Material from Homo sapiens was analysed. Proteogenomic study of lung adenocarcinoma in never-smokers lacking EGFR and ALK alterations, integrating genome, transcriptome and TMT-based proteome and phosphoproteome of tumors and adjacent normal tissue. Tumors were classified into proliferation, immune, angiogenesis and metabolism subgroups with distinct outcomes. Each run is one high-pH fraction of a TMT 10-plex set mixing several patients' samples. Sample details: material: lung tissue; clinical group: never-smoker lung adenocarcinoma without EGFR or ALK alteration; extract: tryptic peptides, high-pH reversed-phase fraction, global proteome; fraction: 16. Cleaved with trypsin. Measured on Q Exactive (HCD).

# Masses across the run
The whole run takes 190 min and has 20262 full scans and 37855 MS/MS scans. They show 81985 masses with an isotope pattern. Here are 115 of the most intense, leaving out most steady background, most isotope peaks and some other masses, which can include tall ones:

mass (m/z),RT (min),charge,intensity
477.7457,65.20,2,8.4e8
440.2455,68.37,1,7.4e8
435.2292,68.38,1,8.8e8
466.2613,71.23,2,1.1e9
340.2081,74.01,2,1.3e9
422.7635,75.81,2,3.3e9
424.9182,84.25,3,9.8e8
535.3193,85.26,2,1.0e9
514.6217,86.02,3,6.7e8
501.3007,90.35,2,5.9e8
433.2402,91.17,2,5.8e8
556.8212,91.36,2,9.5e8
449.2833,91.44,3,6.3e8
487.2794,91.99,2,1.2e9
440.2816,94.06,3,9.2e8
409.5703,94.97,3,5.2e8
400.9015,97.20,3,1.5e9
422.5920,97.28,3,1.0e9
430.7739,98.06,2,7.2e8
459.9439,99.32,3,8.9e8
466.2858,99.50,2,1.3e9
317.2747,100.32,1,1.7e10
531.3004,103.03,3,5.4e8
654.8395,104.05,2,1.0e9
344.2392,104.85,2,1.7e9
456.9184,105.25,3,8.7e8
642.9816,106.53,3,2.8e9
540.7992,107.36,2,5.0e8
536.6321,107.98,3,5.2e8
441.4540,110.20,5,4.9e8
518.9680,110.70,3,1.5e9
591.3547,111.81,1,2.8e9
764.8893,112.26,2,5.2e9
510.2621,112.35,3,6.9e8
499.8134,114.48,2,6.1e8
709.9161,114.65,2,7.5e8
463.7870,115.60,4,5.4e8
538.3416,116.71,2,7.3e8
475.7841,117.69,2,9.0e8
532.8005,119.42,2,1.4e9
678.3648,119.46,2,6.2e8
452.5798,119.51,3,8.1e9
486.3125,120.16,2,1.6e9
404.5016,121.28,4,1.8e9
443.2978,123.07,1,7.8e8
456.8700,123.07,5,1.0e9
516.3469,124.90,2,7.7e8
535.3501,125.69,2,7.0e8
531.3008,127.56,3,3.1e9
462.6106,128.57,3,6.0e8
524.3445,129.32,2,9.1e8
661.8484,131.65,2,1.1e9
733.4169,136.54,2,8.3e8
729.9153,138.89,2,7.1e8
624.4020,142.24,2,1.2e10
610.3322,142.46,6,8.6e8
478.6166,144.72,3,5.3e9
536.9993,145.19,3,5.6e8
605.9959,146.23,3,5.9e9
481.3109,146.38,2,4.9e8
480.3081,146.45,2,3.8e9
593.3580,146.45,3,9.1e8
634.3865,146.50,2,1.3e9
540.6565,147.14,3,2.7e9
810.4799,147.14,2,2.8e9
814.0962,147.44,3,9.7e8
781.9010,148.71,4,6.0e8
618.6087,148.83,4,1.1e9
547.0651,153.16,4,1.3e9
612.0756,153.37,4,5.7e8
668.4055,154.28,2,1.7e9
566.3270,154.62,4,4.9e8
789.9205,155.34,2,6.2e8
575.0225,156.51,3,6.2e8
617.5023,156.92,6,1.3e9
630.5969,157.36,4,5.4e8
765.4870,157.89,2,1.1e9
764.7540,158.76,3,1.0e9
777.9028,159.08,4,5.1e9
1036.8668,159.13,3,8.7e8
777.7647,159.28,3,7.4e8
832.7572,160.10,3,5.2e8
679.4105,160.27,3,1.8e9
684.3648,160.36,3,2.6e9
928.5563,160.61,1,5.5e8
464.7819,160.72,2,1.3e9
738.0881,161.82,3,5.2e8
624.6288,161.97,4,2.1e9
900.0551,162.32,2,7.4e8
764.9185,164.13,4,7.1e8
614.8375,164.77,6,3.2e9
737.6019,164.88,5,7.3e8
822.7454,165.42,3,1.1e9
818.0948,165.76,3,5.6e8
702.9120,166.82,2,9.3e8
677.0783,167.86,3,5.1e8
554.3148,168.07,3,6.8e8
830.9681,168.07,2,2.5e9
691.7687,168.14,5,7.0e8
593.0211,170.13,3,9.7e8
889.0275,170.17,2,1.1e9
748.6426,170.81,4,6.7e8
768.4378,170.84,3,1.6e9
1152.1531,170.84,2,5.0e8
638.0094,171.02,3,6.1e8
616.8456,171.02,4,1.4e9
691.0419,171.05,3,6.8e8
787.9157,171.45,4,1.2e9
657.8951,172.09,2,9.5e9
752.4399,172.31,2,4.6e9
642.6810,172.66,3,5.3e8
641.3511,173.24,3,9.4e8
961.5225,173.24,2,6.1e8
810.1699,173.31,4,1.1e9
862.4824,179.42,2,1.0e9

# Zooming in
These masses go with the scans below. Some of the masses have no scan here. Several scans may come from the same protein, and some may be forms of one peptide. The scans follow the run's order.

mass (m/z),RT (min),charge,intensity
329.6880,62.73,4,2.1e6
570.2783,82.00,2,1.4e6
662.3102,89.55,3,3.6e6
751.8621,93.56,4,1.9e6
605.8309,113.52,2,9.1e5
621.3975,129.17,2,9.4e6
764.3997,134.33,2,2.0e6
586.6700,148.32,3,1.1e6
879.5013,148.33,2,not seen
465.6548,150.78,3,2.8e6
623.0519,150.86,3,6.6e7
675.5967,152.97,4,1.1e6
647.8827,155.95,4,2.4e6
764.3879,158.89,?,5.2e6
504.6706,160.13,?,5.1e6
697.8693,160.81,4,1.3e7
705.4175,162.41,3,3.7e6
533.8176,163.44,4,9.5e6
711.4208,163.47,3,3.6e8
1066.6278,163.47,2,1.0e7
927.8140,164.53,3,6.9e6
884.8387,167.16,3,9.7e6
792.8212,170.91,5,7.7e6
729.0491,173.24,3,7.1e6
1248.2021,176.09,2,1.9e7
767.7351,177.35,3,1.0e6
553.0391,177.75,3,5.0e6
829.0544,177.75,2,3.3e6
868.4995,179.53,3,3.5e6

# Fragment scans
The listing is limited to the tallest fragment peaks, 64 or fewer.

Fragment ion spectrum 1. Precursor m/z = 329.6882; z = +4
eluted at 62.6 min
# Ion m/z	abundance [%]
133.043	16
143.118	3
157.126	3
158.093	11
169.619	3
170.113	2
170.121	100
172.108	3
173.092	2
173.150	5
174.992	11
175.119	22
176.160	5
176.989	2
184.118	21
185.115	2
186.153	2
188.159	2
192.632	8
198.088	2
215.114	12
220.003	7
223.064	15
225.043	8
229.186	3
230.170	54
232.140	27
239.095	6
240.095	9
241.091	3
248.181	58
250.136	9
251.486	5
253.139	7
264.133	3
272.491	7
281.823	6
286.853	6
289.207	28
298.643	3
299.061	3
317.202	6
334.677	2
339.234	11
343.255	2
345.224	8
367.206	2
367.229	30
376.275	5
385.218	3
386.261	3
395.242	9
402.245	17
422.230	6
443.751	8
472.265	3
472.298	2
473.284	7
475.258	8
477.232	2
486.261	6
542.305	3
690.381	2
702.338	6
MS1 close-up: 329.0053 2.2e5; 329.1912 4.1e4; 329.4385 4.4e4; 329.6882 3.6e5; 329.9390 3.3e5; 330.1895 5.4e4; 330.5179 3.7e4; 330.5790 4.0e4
Ion assignments: none made
Shortlist: no confident match

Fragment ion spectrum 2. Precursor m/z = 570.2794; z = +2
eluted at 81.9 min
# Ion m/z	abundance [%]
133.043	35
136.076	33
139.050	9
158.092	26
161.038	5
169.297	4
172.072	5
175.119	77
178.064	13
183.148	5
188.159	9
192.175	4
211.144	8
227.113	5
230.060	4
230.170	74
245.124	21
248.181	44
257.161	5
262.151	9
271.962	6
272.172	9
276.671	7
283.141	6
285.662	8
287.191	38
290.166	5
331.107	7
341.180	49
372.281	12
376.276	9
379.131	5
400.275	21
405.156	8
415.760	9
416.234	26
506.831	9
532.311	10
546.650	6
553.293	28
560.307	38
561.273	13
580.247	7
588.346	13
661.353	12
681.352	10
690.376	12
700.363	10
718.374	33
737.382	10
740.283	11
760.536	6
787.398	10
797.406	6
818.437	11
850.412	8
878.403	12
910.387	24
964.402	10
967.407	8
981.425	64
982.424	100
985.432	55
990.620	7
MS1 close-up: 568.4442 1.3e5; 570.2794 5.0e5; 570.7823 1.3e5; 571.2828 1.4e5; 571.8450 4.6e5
Ion assignments:
175.119: y1
230.170: whole tag
560.307: b3
287.191: b1
133.043: imm. C(cam)
718.374: b5
158.092: y1-NH3
400.275: b2
245.124: y2-NH3
561.273: precursor-H2O 2+
690.376: a5
372.281: a2
878.403: b6
661.353: b4
740.283: y6
532.311: a3
700.363: b5-H2O
262.151: y2
405.156: y3-NH3
850.412: a6
580.247: y5
Shortlist:
1. (tmt)-GLC(cam)TGC(cam)SR: firm

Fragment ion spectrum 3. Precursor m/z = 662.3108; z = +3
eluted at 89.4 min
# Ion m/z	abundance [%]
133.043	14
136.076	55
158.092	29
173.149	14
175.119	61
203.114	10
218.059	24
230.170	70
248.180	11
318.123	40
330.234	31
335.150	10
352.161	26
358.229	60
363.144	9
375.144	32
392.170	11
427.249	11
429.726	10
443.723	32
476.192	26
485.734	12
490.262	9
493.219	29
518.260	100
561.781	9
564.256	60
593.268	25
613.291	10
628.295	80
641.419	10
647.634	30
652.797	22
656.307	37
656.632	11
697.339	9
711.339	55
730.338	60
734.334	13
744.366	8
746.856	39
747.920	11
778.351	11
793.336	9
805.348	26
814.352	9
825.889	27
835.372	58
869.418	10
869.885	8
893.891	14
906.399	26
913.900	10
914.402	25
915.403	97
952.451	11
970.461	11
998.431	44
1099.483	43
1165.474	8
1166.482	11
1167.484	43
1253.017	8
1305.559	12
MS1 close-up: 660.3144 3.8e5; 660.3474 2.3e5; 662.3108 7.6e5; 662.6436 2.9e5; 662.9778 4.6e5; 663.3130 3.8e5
Ion assignments:
518.260: b2
628.295: y11 2+
230.170: whole tag
175.119: y1
564.256: y5
358.229: b1
730.338: b4
835.372: y8
711.339: b10 2+
136.076: imm. Y
998.431: y9
1099.483: y10
318.123: y2-NH3
746.856: b11 2+
656.307: precursor-H2O 3+
375.144: y3-NH3
443.723: b5 2+
330.234: a1
158.092: y1-NH3
493.219: y4
825.889: b13 2+
805.348: y14-H2O 2+
476.192: y4-NH3
218.059: internal GC(cam)
652.797: b9-H2O 2+
133.043: imm. C(cam)
734.334: y13 2+
485.734: b6-NH3 2+
778.351: y7
656.632: precursor-NH3 3+
392.170: y3
970.461: b6-NH3
335.150: y2
869.418: b5-NH3
814.352: y14 2+
490.262: a2
Shortlist:
1. (tmt)-QC(cam)PDRTYGDVATGC(cam)R: firm

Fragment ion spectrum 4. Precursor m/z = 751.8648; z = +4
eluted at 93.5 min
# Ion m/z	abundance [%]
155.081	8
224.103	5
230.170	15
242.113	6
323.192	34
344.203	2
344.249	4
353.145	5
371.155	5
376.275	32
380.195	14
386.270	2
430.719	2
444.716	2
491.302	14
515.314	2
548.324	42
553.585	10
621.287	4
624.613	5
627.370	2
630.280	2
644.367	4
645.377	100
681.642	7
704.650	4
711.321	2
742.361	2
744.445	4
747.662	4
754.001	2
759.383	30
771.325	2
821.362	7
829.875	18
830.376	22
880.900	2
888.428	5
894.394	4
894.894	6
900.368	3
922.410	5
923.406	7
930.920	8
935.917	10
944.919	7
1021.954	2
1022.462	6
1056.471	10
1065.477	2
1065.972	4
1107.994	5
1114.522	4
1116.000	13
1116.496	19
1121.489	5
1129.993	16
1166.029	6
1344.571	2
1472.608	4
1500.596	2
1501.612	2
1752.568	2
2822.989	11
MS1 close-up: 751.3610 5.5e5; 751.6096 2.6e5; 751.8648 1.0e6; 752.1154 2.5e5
Ion assignments:
645.377: y4
548.324: y3
323.192: y4 2+
376.275: y1
759.383: b4
830.376: b12 2+ M+1
829.875: b12 2+
1129.993: b18 2+
230.170: whole tag
380.195: b4 2+
491.302: y2
1056.471: b17-H2O 2+
553.585: b12 3+
935.917: b14-H2O 2+
155.081: internal PG
681.642: b16 3+
821.362: b12-NH3 2+
944.919: b14 2+
894.894: b13 2+ M+1
242.113: internal PGS
1022.462: b16 2+ M+1
371.155: internal PGSE
888.428: b5
224.103: internal PGS-H2O
1121.489: b18-NH3 2+
744.445: y5
894.394: b13 2+
1065.972: b17 2+ M+1
1114.522: b7
444.716: b5 2+
630.280: b14 3+
1065.477: b17 2+
627.370: y4-H2O
742.361: b4-NH3
386.270: b1
1021.954: b16 2+
515.314: b2
Shortlist:
1. (tmt)-REEDEPEERSGDETPGSEVPGDK(tmt) selected as M+2: firm

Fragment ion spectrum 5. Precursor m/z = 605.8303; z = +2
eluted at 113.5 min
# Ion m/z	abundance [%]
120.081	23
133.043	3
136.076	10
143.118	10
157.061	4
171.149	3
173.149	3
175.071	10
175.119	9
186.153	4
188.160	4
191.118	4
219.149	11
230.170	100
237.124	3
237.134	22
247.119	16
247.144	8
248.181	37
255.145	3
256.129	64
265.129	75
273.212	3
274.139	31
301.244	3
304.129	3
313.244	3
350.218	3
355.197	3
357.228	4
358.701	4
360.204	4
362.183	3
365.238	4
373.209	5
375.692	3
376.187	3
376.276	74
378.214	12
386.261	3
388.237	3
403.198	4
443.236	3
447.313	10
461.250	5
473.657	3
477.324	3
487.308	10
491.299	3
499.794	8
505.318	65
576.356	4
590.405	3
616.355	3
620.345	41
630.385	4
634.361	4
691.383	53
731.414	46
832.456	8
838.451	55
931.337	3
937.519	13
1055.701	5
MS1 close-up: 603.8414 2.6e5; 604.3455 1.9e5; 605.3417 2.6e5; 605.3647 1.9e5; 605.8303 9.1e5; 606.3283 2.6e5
Ion assignments:
230.170: whole tag
376.276: y1
505.318: y2
256.129: b3-H2O
838.451: y5
691.383: y4
620.345: y3
274.139: b3
120.081: imm. F
937.519: y6
219.149: internal VF-CO
175.071: b2
487.308: y2-H2O
247.144: internal VF
373.209: b4
157.061: b2-H2O
355.197: b4-H2O
Shortlist:
1. SSVVFADEK(tmt): firm

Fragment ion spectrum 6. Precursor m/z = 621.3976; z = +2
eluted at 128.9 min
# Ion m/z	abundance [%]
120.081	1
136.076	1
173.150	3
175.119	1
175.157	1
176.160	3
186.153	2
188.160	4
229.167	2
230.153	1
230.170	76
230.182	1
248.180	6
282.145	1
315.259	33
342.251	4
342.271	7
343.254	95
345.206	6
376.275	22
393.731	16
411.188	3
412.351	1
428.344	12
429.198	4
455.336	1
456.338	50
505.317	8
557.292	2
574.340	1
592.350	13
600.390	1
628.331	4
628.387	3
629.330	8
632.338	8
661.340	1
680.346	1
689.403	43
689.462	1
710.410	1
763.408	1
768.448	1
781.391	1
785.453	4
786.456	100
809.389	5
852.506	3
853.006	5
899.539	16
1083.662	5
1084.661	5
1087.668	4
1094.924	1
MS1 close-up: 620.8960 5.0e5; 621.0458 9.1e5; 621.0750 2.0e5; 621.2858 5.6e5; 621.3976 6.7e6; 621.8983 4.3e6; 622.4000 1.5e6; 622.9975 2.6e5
Ion assignments:
786.456: y5
343.254: b1
230.170: whole tag
456.338: b2
689.403: y4
315.259: a1
376.275: y1
899.539: y6
393.731: y5 2+
592.350: y3
428.344: a2
505.317: y2
345.206: y4 2+
411.188: internal PPSE
574.340: y3-H2O
768.448: y5-H2O
282.145: internal PPS
Shortlist:
1. (tmt)-LLPPSEK(tmt): firm

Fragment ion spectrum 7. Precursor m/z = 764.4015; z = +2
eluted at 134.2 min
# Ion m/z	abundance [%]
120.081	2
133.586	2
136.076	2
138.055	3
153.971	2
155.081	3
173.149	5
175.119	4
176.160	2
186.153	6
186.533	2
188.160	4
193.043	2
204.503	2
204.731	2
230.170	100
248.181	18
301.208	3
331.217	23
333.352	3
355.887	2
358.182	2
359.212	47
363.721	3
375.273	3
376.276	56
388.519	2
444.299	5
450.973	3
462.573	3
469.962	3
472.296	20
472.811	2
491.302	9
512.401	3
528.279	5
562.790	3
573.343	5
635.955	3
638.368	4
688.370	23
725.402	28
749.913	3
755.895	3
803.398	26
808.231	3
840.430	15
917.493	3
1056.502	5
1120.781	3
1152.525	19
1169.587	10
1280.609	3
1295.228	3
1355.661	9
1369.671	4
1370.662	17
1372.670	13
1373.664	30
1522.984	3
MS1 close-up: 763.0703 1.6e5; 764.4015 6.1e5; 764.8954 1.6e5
Ion assignments:
230.170: whole tag
376.276: y1
359.212: b1
725.402: y4
803.398: b5
688.370: b4
331.217: a1
472.296: b2
1152.525: b8
840.430: y5
1169.587: y8
491.302: y2
1056.502: y7
444.299: a2
573.343: b3
638.368: y3
120.081: imm. F
Shortlist:
1. (tmt)-ELTDDSFDK(tmt): firm

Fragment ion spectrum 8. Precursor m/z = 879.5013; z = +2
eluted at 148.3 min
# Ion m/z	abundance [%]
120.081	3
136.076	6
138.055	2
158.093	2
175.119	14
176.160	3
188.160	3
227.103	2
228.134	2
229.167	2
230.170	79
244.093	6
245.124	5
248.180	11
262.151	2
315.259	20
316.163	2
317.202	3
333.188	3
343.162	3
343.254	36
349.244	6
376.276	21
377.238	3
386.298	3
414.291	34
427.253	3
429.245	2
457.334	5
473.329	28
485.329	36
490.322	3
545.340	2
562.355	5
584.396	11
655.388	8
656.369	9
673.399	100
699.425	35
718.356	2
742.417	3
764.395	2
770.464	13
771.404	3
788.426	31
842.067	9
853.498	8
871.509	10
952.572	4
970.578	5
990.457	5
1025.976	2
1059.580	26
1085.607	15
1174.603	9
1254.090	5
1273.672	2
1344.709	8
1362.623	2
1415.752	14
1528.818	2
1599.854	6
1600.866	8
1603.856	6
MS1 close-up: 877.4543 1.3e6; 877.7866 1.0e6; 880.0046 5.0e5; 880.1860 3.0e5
Ion assignments:
673.399: y6
230.170: whole tag
343.254: b1
485.329: b3
699.425: b5
414.291: b2
788.426: y7
1059.580: y10
315.259: a1
1085.607: b9
1415.752: y14
175.119: y1
770.464: b6
584.396: b4
871.509: b7
656.369: y6-NH3
1174.603: y11
1344.709: y13
655.388: y6-H2O
853.498: b7-H2O
244.093: internal N(deam)Q
457.334: a3
245.124: y2-NH3
970.578: b8
952.572: b8-H2O
386.298: a2
343.162: internal VN(deam)Q
771.404: y7-NH3
333.188: y3
262.151: y2
1273.672: y12
316.163: y3-NH3
545.340: y5
158.093: y1-NH3
429.245: y4-NH3
228.134: internal QV
Shortlist:
1. (tmt)-LAAVDATVN(deam)QVLASR: firm

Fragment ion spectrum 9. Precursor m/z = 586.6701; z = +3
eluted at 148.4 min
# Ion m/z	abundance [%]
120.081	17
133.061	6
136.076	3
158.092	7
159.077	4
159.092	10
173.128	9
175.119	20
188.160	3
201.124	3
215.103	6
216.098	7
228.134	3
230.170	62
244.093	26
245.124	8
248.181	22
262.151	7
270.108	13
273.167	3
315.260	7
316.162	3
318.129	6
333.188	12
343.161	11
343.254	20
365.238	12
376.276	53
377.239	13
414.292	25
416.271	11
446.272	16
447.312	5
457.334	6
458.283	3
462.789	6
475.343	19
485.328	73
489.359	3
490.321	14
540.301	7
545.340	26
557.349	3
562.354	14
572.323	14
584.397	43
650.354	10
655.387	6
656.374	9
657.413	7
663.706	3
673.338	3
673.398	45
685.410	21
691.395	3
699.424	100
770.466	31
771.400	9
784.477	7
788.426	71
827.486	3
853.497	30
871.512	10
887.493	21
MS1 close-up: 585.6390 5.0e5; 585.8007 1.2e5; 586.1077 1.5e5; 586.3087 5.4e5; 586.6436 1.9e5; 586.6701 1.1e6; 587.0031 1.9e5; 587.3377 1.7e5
Same neutral mass as scan 8, in a different charge state and at about the same time. The peaks in common include that scan's b6, b7, y1, y2, y3, y5, y6 and y7.
Ion assignments:
699.424: b5
485.328: b3
788.426: y7
230.170: whole tag
673.398: y6
584.397: b4
770.466: b6
853.497: b7-H2O
244.093: internal N(deam)Q
545.340: y5
414.292: b2
887.493: y8
175.119: y1
343.254: b1
446.272: y4
333.188: y3
343.161: internal VN(deam)Q
871.512: b7
173.128: internal TV-CO
771.400: y7-NH3
656.374: y6-NH3
245.124: y2-NH3
315.260: a1
158.092: y1-NH3
262.151: y2
216.098: internal N(deam)Q-CO
457.334: a3
655.387: y6-H2O
215.103: internal VD
159.077: internal AS
228.134: internal QV
201.124: internal TV
316.162: y3-NH3
Shortlist:
1. (tmt)-LAAVDATVN(deam)QVLASR: firm

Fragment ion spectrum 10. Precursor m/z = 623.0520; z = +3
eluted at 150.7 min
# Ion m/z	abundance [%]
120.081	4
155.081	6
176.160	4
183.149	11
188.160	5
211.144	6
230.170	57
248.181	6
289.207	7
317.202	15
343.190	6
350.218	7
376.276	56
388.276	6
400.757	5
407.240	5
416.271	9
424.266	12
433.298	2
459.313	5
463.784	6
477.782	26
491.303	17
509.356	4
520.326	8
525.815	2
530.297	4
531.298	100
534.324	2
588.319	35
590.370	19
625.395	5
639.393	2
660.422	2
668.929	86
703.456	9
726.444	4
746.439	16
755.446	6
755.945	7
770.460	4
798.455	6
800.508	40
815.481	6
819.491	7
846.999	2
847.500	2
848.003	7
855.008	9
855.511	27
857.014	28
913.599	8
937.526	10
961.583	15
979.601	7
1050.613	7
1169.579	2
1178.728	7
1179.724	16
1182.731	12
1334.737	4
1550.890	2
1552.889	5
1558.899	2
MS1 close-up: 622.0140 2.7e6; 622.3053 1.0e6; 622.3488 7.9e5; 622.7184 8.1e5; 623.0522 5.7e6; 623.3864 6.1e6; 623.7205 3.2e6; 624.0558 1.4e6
Ion assignments:
531.298: b3
668.929: y10 2+
230.170: whole tag
376.276: y1
800.508: y5
588.319: b4
477.782: b7 2+
590.370: y3
491.303: y2
746.439: b12 2+
317.202: b1
424.266: internal GPIR
183.149: internal PI-CO
937.526: b7-NH3
416.271: b2
703.456: y4
913.599: y6
1050.613: b8-NH3
289.207: a1
798.455: b6
388.276: a2
211.144: internal PI
155.081: internal GP
400.757: y5 2+
726.444: y11 2+
770.460: a6
534.324: b8 2+
639.393: b10 2+
525.815: b8-NH3 2+
660.422: y10-NH3 2+
Shortlist:
1. (tmt)-SVDGPIRLPIVDK(tmt): firm

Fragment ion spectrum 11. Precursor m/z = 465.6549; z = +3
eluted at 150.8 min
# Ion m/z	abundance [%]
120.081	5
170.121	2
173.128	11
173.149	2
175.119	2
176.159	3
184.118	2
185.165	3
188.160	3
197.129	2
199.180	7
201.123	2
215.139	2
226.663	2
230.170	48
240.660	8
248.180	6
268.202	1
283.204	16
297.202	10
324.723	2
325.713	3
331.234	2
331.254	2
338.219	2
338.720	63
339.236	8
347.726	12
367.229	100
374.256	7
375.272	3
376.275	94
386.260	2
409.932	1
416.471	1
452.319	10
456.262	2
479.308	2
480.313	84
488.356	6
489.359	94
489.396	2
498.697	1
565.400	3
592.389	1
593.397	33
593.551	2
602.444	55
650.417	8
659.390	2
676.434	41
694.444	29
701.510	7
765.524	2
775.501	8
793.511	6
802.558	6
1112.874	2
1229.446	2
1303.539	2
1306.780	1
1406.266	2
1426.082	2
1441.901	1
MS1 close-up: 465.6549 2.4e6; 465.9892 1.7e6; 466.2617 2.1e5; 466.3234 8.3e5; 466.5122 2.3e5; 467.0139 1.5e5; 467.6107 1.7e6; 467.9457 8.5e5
Ion assignments:
367.229: b1
376.275: y1
489.359: y2
480.313: b2
338.720: b4-H2O 2+
602.444: y3
230.170: whole tag
676.434: b4-H2O
593.397: b3
694.444: b4
347.726: b4 2+
173.128: internal TV-CO
297.202: b3 2+
452.319: a2
240.660: b2 2+
339.236: a1
775.501: b5-H2O
701.510: y4
793.511: b5
802.558: y5
565.400: a3
201.123: internal TV
184.118: b1 2+
215.139: internal LT
197.129: internal LT-H2O
Shortlist:
1. (tmt)-HLLTVLLK(tmt): firm

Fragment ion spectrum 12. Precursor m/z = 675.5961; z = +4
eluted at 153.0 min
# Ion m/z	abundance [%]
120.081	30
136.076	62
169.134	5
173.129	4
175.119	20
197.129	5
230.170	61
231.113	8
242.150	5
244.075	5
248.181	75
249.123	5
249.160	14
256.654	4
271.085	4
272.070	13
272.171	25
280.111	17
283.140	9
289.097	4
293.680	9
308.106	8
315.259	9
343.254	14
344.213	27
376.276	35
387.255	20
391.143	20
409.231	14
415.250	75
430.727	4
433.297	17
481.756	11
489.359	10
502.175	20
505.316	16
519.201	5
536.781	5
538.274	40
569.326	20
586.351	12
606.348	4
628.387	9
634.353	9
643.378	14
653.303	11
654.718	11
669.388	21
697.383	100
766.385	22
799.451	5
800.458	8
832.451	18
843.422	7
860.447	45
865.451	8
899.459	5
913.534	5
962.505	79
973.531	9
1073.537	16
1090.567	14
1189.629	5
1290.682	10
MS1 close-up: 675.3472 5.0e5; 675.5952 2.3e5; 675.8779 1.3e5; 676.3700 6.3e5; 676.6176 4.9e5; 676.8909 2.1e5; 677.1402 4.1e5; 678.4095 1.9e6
Ion assignments:
697.383: b5
962.505: y8
415.250: b2
136.076: imm. Y
230.170: whole tag
860.447: b6
538.274: y4
120.081: imm. F
344.213: b1
272.171: y2
766.385: y6
669.388: a5
175.119: y1
569.326: b4
387.255: a2
832.451: a6
280.111: internal C(cam)F-CO
1073.537: y9-NH3
1090.567: y9
409.231: y3
481.756: y8 2+
653.303: y5
1290.682: y11
283.140: internal PGQ
973.531: b7
308.106: internal C(cam)F
865.451: y7
231.113: internal FT-H2O
843.422: b6-NH3
536.781: y9-H2O 2+
197.129: internal PV
242.150: internal IQ
169.134: internal PV-CO
1189.629: y10
249.123: internal FT
289.097: internal QC(cam)
Shortlist:
1. (tmt)-NAPGQYIQC(cam)FTVQPVLDEHPR selected as M+1: firm

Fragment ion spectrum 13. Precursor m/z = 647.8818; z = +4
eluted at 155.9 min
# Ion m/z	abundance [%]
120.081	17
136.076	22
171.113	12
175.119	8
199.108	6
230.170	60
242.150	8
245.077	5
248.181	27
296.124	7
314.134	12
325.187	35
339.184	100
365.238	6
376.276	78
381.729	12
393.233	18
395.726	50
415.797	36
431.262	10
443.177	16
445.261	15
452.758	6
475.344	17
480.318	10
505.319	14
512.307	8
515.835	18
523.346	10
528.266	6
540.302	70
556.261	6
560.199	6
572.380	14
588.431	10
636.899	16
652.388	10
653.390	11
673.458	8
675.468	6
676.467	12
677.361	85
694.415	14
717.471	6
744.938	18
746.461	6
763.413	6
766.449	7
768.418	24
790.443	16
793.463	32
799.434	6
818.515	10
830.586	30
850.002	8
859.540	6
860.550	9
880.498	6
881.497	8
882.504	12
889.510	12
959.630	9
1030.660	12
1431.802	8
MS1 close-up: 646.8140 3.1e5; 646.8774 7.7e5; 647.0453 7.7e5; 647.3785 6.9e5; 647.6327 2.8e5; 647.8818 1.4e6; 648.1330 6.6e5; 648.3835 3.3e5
Ion assignments:
339.184: b3 2+
677.361: b3
376.276: y1
540.302: b2
230.170: whole tag
395.726: b4 2+
415.797: y3 2+
793.463: y10 2+
830.586: y3
136.076: imm. Y
393.233: b1
515.835: y5 2+
744.938: y9 2+
120.081: imm. F
790.443: b4
443.177: internal PTDE
636.899: y7 2+
445.261: b5 2+
694.415: y8 2+
572.380: y6 2+
889.510: b5
171.113: internal PT-CO
314.134: internal PTD
1030.660: y5
480.318: y4 2+
959.630: y4
512.307: a2
850.002: y11 2+
296.124: internal PTD-H2O
365.238: a1
199.108: internal PT
556.261: internal PTDEL
245.077: internal DE
Shortlist:
1. (tmt)-YFHLVLPTDELAEPK(tmt)K(tmt) selected as M+1: firm

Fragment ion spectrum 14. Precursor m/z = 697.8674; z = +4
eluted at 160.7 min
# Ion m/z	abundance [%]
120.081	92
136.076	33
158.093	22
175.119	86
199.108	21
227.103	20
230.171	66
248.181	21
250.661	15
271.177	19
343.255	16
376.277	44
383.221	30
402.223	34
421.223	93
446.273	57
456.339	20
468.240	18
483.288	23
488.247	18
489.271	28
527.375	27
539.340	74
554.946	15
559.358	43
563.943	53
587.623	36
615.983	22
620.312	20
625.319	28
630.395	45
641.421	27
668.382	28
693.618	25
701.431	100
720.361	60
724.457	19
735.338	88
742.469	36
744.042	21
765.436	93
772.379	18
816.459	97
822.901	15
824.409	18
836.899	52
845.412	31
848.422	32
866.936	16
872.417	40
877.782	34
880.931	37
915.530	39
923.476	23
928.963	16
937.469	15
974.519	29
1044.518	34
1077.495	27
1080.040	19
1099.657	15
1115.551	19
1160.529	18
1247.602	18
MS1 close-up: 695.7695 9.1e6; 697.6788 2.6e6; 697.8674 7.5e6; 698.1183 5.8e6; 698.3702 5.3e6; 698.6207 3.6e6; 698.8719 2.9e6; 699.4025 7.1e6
Ion assignments:
701.431: y7
816.459: y8
421.223: b5 2+
175.119: y1
230.171: whole tag
720.361: b18 3+
446.273: y4
563.943: b13 3+
836.899: b13-NH3 2+
630.395: y6
559.358: y5
872.417: b14-NH3 2+
915.530: y9
880.931: b14 2+
587.623: b14 3+
1044.518: b17 2+
136.076: imm. Y
845.412: b13 2+
974.519: y19 2+
625.319: b15 3+
693.618: precursor-NH3 4+
483.288: b2-NH3
158.093: y1-NH3
744.042: b19 3+
199.108: internal PE-CO
227.103: internal PE
1115.551: b19 2+
271.177: y2-NH3
1080.040: b18 2+
772.379: b12-NH3 2+
468.240: b10 3+
824.409: b5-NH3
928.963: b15-NH3 2+
250.661: b2 2+
1099.657: y11
937.469: b15 2+
Shortlist:
1. (tmt)-NRPEDYQGGRTGEAIVDAALSALR: firm

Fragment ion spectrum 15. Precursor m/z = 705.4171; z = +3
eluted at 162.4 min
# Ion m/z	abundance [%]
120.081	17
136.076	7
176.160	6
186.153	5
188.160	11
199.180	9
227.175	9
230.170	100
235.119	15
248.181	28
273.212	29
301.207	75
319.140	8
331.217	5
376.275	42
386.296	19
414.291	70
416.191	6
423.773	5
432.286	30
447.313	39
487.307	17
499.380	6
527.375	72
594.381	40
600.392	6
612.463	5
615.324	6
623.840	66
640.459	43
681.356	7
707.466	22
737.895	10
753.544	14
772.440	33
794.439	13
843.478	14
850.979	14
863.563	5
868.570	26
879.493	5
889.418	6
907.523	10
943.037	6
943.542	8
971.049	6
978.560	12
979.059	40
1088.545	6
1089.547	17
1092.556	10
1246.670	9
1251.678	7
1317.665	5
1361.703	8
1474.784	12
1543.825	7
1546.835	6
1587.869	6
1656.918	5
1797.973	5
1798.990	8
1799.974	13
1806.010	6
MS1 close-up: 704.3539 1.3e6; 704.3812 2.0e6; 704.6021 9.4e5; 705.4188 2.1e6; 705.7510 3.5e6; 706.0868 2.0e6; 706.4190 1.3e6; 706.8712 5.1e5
Ion assignments:
230.170: whole tag
301.207: b1
527.375: b3
414.291: b2
623.840: y9 2+
640.459: b4
376.275: y1
594.381: y3
447.313: y2
432.286: y5 2+
273.212: a1
868.570: b6
707.466: y4
386.296: a2
120.081: imm. F
850.979: y13 2+
753.544: b5
794.439: y12 2+
1474.784: y11
737.895: y11 2+
907.523: y14 2+
227.175: internal IL
199.180: internal IL-CO
1246.670: y9
1361.703: y10
681.356: y10 2+
1251.678: b10
615.324: y9-NH3 2+
499.380: a3
1587.869: y12
423.773: y5-NH3 2+
863.563: y5
612.463: a4
Shortlist:
1. (tmt)-AILILDNDGD(-h2o)RLFAK(tmt): tentative
2. (tmt)-AILILDND(-h2o)GDRLFAK(tmt): tentative

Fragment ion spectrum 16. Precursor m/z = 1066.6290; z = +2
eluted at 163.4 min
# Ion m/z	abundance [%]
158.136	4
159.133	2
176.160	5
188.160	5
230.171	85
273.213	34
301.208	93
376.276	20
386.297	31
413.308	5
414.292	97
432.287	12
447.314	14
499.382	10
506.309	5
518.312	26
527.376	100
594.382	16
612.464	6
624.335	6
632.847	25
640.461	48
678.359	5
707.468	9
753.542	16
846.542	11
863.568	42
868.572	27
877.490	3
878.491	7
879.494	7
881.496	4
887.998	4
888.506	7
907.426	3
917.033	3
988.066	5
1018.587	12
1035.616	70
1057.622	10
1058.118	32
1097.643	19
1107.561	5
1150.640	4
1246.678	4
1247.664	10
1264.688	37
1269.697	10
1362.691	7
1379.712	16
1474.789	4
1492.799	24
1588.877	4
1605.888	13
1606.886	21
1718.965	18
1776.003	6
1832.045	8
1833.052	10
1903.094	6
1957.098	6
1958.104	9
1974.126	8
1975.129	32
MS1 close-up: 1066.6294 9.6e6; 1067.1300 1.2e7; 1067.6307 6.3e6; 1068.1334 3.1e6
Ion assignments:
527.376: b3
414.292: b2
301.208: b1
230.171: whole tag
1035.616: y7
640.461: b4
863.568: y5
1264.688: y9
273.213: a1
1058.118: precursor-NH3 2+
386.297: a2
868.572: b6
518.312: y7 2+
632.847: y9 2+
1492.799: y11
1606.886: y12 M+1
376.276: y1
1097.643: b8
1718.965: y13
594.382: y3
753.542: b5
1379.712: y10
447.314: y2
1605.888: y12
1018.587: y7-NH3
846.542: y5-NH3
1247.664: y9-NH3
1057.622: precursor-H2O 2+
499.382: a3
1269.697: b10
1833.052: y14 M+1
707.468: y4
1832.045: y14
1362.691: y10-NH3
612.464: a4
624.335: y9-NH3 2+
1474.789: y11-H2O
1150.640: y8
1246.678: y9-H2O
Shortlist:
1. (tmt)-AILILDNDGDRLFAK(tmt): firm

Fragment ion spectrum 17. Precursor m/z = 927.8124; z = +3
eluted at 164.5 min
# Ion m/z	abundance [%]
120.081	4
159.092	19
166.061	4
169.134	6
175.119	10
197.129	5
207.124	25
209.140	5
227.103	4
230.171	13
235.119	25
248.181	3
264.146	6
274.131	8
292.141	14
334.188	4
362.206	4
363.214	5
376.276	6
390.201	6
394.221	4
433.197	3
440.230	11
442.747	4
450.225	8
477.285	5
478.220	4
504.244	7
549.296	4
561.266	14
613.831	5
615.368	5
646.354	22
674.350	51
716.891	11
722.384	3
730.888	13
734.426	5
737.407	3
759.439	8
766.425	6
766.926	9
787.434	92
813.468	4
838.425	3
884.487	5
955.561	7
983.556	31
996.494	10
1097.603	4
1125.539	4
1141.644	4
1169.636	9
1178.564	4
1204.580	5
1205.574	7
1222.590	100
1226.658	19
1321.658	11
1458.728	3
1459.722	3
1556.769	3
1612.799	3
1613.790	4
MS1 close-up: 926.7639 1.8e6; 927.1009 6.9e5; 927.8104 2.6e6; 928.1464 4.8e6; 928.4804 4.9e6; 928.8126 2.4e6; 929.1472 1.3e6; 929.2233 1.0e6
Ion assignments:
1222.590: y11
787.434: b5
674.350: b4
983.556: b7
235.119: internal PH
207.124: internal PH-CO
646.354: a4
159.092: imm. W
1226.658: b9
292.141: internal GPH
561.266: b3
230.171: whole tag
730.888: b11 2+
1321.658: y12
440.230: internal PVWG
996.494: y9
175.119: y1
1169.636: b8
759.439: a5
1205.574: y11-NH3
504.244: b2
955.561: a7
169.134: internal PV-CO
390.201: b1
884.487: b6
1204.580: y11-H2O
197.129: internal PV
478.220: internal WGPH
334.188: internal PHV
1141.644: a8
227.103: internal PE
362.206: a1
1613.790: y15 M+1
120.081: imm. F
1125.539: y10
1459.722: y13 M+1
1458.728: y13
1612.799: y15
838.425: y7
Shortlist:
1. (tmt)-C(cam)NGLLPVWGPHVPESAFATC(cam)LAR: firm

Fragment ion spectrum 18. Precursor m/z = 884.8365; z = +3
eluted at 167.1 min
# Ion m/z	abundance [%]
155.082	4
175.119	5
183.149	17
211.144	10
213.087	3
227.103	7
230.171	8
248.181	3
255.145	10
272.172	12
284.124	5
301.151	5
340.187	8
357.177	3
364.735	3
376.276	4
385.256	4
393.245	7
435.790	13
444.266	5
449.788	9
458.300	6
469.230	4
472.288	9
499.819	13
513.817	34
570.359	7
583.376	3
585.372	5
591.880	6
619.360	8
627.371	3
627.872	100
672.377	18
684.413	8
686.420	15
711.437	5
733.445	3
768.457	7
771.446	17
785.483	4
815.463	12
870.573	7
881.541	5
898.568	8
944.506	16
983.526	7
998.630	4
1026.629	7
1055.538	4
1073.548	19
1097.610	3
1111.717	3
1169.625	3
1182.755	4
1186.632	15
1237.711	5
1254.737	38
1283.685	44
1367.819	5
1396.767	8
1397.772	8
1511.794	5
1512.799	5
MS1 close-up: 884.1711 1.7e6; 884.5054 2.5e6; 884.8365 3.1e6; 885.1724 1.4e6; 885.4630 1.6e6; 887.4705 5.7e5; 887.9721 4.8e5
Ion assignments:
627.872: b9 2+
1283.685: y11
1254.737: b9
513.817: b7 2+
1073.548: y9
183.149: internal LP-CO
944.506: y8
686.420: y6
1186.632: y10
272.172: y2
815.463: y7
211.144: internal LP
255.145: y2-NH3
472.288: y4
449.788: b6 2+
898.568: b6
1397.772: y12 M+1
684.413: b10 2+
1396.767: y12
619.360: b9-NH3 2+
230.171: whole tag
340.187: internal PLE
870.573: a6
1026.629: b7
393.245: b5 2+
570.359: b8 2+
768.457: b5-NH3
585.372: y5
175.119: y1
1512.799: y13 M+1
1367.819: b10
1237.711: b9-NH3
1511.794: y13
881.541: b6-NH3
711.437: b4-NH3
1055.538: y9-H2O
785.483: b5
469.230: internal PLEE
998.630: a7
385.256: y3
364.735: b4 2+
583.376: b3-NH3
357.177: internal QLD
Shortlist:
1. (tmt)-RTLQGLQLDLPLEEETLSLPR selected as M+2: firm

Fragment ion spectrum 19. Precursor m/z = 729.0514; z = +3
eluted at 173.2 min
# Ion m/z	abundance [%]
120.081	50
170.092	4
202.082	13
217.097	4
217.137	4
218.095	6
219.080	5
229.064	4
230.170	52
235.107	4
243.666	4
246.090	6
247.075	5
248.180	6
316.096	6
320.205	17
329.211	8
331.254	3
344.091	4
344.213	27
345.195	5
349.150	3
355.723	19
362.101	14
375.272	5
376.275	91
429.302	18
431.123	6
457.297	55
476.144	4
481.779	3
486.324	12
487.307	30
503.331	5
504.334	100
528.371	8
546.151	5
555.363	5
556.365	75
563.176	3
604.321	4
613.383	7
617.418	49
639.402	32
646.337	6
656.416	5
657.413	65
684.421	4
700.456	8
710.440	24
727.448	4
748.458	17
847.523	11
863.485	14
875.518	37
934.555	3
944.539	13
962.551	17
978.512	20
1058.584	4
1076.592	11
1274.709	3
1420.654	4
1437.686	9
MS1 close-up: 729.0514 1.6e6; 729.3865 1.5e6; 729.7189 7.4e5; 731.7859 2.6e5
Ion assignments:
504.334: y2
376.275: y1
556.365: b3
657.413: b4
457.297: b2
230.170: whole tag
120.081: imm. F
617.418: y3
875.518: b6
639.402: b4-H2O
487.307: y2-NH3
344.213: b1
710.440: b5-H2O
978.512: y6
429.302: a2
962.551: b7
748.458: y4
362.101: internal MDD
863.485: y5
944.539: b7-H2O
202.082: internal SN
486.324: y2-H2O
847.523: a6
1076.592: b8
1437.686: b11
528.371: a3
218.095: internal NM-CO
246.090: internal NM
247.075: internal MD
219.080: internal MD-CO
1058.584: b8-H2O
1420.654: b11-NH3
476.144: internal NMDD
217.097: internal FS-H2O
235.107: internal FS
934.555: a7
349.150: internal FSN
Shortlist:
1. (tmt)-NLVTAFSNMDDMLQK(tmt): firm

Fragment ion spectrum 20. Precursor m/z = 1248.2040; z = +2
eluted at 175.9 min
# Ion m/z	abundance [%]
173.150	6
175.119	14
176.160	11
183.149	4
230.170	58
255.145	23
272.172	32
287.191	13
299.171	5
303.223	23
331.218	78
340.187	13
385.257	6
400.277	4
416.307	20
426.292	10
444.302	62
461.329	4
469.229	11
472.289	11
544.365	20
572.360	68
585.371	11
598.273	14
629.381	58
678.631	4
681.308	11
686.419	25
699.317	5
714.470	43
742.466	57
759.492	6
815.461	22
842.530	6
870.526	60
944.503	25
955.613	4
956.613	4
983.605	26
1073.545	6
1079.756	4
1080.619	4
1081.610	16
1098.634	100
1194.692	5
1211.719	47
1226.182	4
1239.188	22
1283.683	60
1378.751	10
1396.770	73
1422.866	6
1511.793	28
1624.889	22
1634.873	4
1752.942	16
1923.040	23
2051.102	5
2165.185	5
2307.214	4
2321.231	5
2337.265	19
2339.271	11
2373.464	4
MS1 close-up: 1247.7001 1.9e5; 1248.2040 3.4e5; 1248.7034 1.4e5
Ion assignments:
1098.634: b8
331.218: b1
1396.770: y12
572.360: b3
444.302: b2
870.526: b6
1283.683: y11
230.170: whole tag
629.381: b4
742.466: b5
1211.719: b9
714.470: a5
272.172: y2
1511.793: y13
983.605: b7
944.503: y8
686.419: y6
255.145: y2-NH3
303.223: a1
1923.040: y17
1624.889: y14
1239.188: precursor-NH3 2+
815.461: y7
544.365: a3
416.307: a2
1752.942: y15
1081.610: b8-NH3
175.119: y1
598.273: internal PLEEE
340.187: internal PLE
472.289: y4
469.229: internal PLEE
585.371: y5
426.292: b2-H2O
1378.751: y12-H2O
842.530: a6
385.257: y3
1073.545: y9
699.317: internal PLEEET
2051.102: y18
299.171: internal LQG
1194.692: b9-NH3
956.613: a7 M+1
955.613: a7
1080.619: b8-H2O
Shortlist:
1. (tmt)-TLQGLQLDLPLEEETLSLPR selected as M+1: firm

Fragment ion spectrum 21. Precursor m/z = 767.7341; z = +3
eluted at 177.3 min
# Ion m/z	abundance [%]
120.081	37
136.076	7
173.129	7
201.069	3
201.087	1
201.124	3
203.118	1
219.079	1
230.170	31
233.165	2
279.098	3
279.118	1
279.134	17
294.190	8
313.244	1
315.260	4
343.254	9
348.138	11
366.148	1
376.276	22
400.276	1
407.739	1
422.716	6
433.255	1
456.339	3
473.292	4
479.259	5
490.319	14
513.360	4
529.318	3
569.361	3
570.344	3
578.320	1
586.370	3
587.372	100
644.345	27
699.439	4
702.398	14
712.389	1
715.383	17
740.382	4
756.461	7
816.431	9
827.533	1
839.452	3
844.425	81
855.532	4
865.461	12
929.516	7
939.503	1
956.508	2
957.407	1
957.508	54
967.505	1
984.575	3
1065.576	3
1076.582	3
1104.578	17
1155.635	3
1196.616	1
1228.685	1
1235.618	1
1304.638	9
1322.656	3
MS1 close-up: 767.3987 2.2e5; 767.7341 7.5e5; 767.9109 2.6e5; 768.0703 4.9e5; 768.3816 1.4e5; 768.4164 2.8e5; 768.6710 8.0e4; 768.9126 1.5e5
Ion assignments:
587.372: y3
844.425: b6
957.508: b7
120.081: imm. F
230.170: whole tag
644.345: b4
376.276: y1
1104.578: b8
715.383: b5
702.398: y4
490.319: y2
865.461: y5
348.138: internal FMS-H2O
1304.638: b10-H2O
816.431: a6
343.254: b1
294.190: y3 2+
929.516: a7
173.129: internal SL-CO
136.076: imm. Y
473.292: y2-NH3
315.260: a1
1076.582: a8
569.361: y3-H2O
1065.576: y7
201.124: internal SL
1322.656: b10
279.098: internal YD
570.344: y3-NH3
201.069: internal MS-H2O
529.318: b3
400.276: b2
1235.618: b9
219.079: internal MS
279.118: internal FM
201.087: internal AE
366.148: internal FMS
1196.616: y8
939.503: b7-H2O
Shortlist:
1. (tmt)-IGEDAELFMSLYDPNK(tmt) selected as M+1: firm

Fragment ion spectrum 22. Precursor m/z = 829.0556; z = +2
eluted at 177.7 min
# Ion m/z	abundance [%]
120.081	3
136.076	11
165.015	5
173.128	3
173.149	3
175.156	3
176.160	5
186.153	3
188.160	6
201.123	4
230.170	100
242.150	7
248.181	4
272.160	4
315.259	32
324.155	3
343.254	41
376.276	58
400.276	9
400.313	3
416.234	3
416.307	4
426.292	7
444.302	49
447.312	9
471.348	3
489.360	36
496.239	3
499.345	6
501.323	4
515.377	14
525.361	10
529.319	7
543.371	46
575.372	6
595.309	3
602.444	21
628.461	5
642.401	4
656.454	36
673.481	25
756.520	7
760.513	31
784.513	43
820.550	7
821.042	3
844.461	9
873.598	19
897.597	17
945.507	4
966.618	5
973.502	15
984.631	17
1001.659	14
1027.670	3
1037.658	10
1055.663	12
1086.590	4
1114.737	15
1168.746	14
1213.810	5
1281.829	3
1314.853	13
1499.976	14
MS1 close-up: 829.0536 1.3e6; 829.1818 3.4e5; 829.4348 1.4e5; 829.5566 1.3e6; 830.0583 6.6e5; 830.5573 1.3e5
Ion assignments:
230.170: whole tag
376.276: y1
444.302: b2
543.371: b3
784.513: b5
343.254: b1
656.454: b4
489.360: y2
315.259: a1
760.513: y5
673.481: y4
602.444: y3
873.598: y6
897.597: b6
984.631: b7
1114.737: y8
1001.659: y7
1168.746: b9
515.377: a3
1314.853: y10
1055.663: b8
525.361: b3-H2O
1037.658: b8-H2O
756.520: a5
242.150: internal LQ
426.292: b2-H2O
1213.810: y9
966.618: b7-H2O
628.461: a4
201.123: internal TV
272.160: internal LSA
416.307: a2
471.348: y2-H2O
1281.829: b10
173.128: internal TV-CO
1027.670: a8
Shortlist:
1. (tmt)-ITVLQLSALLK(tmt): firm

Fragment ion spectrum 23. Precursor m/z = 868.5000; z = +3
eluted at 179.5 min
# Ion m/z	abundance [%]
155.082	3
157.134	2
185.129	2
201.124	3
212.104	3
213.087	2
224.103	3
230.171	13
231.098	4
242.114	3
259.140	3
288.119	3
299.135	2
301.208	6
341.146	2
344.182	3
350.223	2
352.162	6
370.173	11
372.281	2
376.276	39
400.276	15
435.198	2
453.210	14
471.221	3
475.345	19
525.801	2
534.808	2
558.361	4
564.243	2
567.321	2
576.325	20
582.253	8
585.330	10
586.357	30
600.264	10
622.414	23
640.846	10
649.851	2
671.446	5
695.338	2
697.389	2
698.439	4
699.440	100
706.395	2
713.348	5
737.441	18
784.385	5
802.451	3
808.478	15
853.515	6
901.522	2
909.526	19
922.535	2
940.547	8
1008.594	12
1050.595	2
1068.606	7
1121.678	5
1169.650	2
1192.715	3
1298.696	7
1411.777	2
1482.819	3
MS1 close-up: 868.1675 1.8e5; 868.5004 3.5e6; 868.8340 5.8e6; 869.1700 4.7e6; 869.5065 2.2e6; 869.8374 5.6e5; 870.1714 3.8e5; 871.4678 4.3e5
Ion assignments:
699.440: b4
376.276: y1
586.357: b3
622.414: y3
909.526: y6
475.345: y2
737.441: y4
400.276: b2
808.478: y5
230.171: whole tag
1008.594: y7
370.173: internal PGSQ
600.264: internal PGSQTE
940.547: b7
1298.696: b10
1068.606: b8
853.515: b6
301.208: b1
1121.678: y8
671.446: a4
231.098: internal TE
558.361: a3
288.119: internal TAD
155.082: internal PG
344.182: internal TEL
1192.715: y9
471.221: internal PGSQT
242.114: internal PGS
201.124: internal VT
1482.819: b12
224.103: internal PGS-H2O
922.535: b7-H2O
213.087: internal TE-H2O
185.129: internal LA
372.281: a2
157.134: internal LA-CO
1411.777: b11
1169.650: b9
1050.595: b8-H2O
Shortlist:
1. (tmt)-AVWLPGSQTELAIVTADFVK(tmt): firm

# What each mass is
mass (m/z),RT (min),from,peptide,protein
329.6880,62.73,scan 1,unlabelled,-
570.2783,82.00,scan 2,(tmt)-GLC(cam)TGC(cam)SR,UBR4
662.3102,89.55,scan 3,(tmt)-QC(cam)PDRTYGDVATGC(cam)R,LAMB3
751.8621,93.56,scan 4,(tmt)-REEDEPEERSGDETPGSEVPGDK(tmt) selected as M+2,HNRNPUL2
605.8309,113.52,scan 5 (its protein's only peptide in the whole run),SSVVFADEK(tmt),DOCK2 (rests on one peptide)
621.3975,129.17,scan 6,(tmt)-LLPPSEK(tmt),HNRNPUL2
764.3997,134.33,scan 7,(tmt)-ELTDDSFDK(tmt),PDIA6
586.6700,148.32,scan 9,(tmt)-LAAVDATVN(deam)QVLASR,PDIA6
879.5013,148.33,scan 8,(tmt)-LAAVDATVN(deam)QVLASR,PDIA6
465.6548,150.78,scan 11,(tmt)-HLLTVLLK(tmt),UBR4
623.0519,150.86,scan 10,(tmt)-SVDGPIRLPIVDK(tmt),GSPT1
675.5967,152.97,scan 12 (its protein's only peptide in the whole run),(tmt)-NAPGQYIQC(cam)FTVQPVLDEHPR selected as M+1,DOCK2 (rests on one peptide)
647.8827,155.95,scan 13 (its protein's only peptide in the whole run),(tmt)-YFHLVLPTDELAEPK(tmt)K(tmt) selected as M+1,PLXND1 (rests on one peptide)
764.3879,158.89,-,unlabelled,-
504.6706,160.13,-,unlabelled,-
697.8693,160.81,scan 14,(tmt)-NRPEDYQGGRTGEAIVDAALSALR,PDIA6
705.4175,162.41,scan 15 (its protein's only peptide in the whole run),(tmt)-AILILDNDGD(-h2o)RLFAK(tmt) (site uncertain),COPZ1 (rests on one peptide)
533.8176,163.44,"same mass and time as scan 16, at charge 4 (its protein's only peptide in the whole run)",(tmt)-AILILDNDGDRLFAK(tmt),COPZ1 (rests on one peptide)
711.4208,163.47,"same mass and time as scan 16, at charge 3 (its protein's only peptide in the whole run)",(tmt)-AILILDNDGDRLFAK(tmt),COPZ1 (rests on one peptide)
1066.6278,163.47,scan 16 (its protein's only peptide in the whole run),(tmt)-AILILDNDGDRLFAK(tmt),COPZ1 (rests on one peptide)
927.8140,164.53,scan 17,(tmt)-C(cam)NGLLPVWGPHVPESAFATC(cam)LAR,UBR4
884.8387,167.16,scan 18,(tmt)-RTLQGLQLDLPLEEETLSLPR selected as M+2,LAMB3
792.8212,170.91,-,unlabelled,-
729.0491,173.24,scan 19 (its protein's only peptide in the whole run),(tmt)-NLVTAFSNMDDMLQK(tmt),COL15A1 (rests on one peptide)
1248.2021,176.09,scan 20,(tmt)-TLQGLQLDLPLEEETLSLPR selected as M+1,LAMB3
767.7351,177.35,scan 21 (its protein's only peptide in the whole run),(tmt)-IGEDAELFMSLYDPNK(tmt) selected as M+1,DOCK2 (rests on one peptide)
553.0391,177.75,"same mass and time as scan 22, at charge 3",(tmt)-ITVLQLSALLK(tmt),UBR4
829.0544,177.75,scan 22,(tmt)-ITVLQLSALLK(tmt),UBR4
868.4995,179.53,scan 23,(tmt)-AVWLPGSQTELAIVTADFVK(tmt),UBR4

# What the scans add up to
- Scans 2, 11, 17, 22 and 23: 5 peptides of E3 ubiquitin-protein ligase UBR4 (UBR4, Q5T4S7). These scans cover residues 135-142, 1921-1931, 2005-2024, 4503-4510 and 4916-4938 of its 5183 residues.
- Scans 3, 18 and 20: 3 peptides of Laminin subunit beta-3 (LAMB3, Q13751). These scans cover residues 518-532 and 660-680 of its 1172 residues.
- Scans 4 and 6: 2 peptides of Heterogeneous nuclear ribonucleoprotein U-like protein 2 (HNRNPUL2, Q1KMD3). These scans cover residues 152-174 and 632-638 of its 747 residues.
- Scans 5, 12 and 21: 3 peptides of Dedicator of cytokinesis protein 2 (DOCK2, Q92608). These scans cover residues 234-249, 1400-1420 and 1705-1713 of its 1830 residues.
- Scans 7, 8, 9 and 14: 3 peptides of Protein disulfide-isomerase A6 (PDIA6, Q15084). These scans cover residues 109-132, 164-172 and 217-231 of its 440 residues.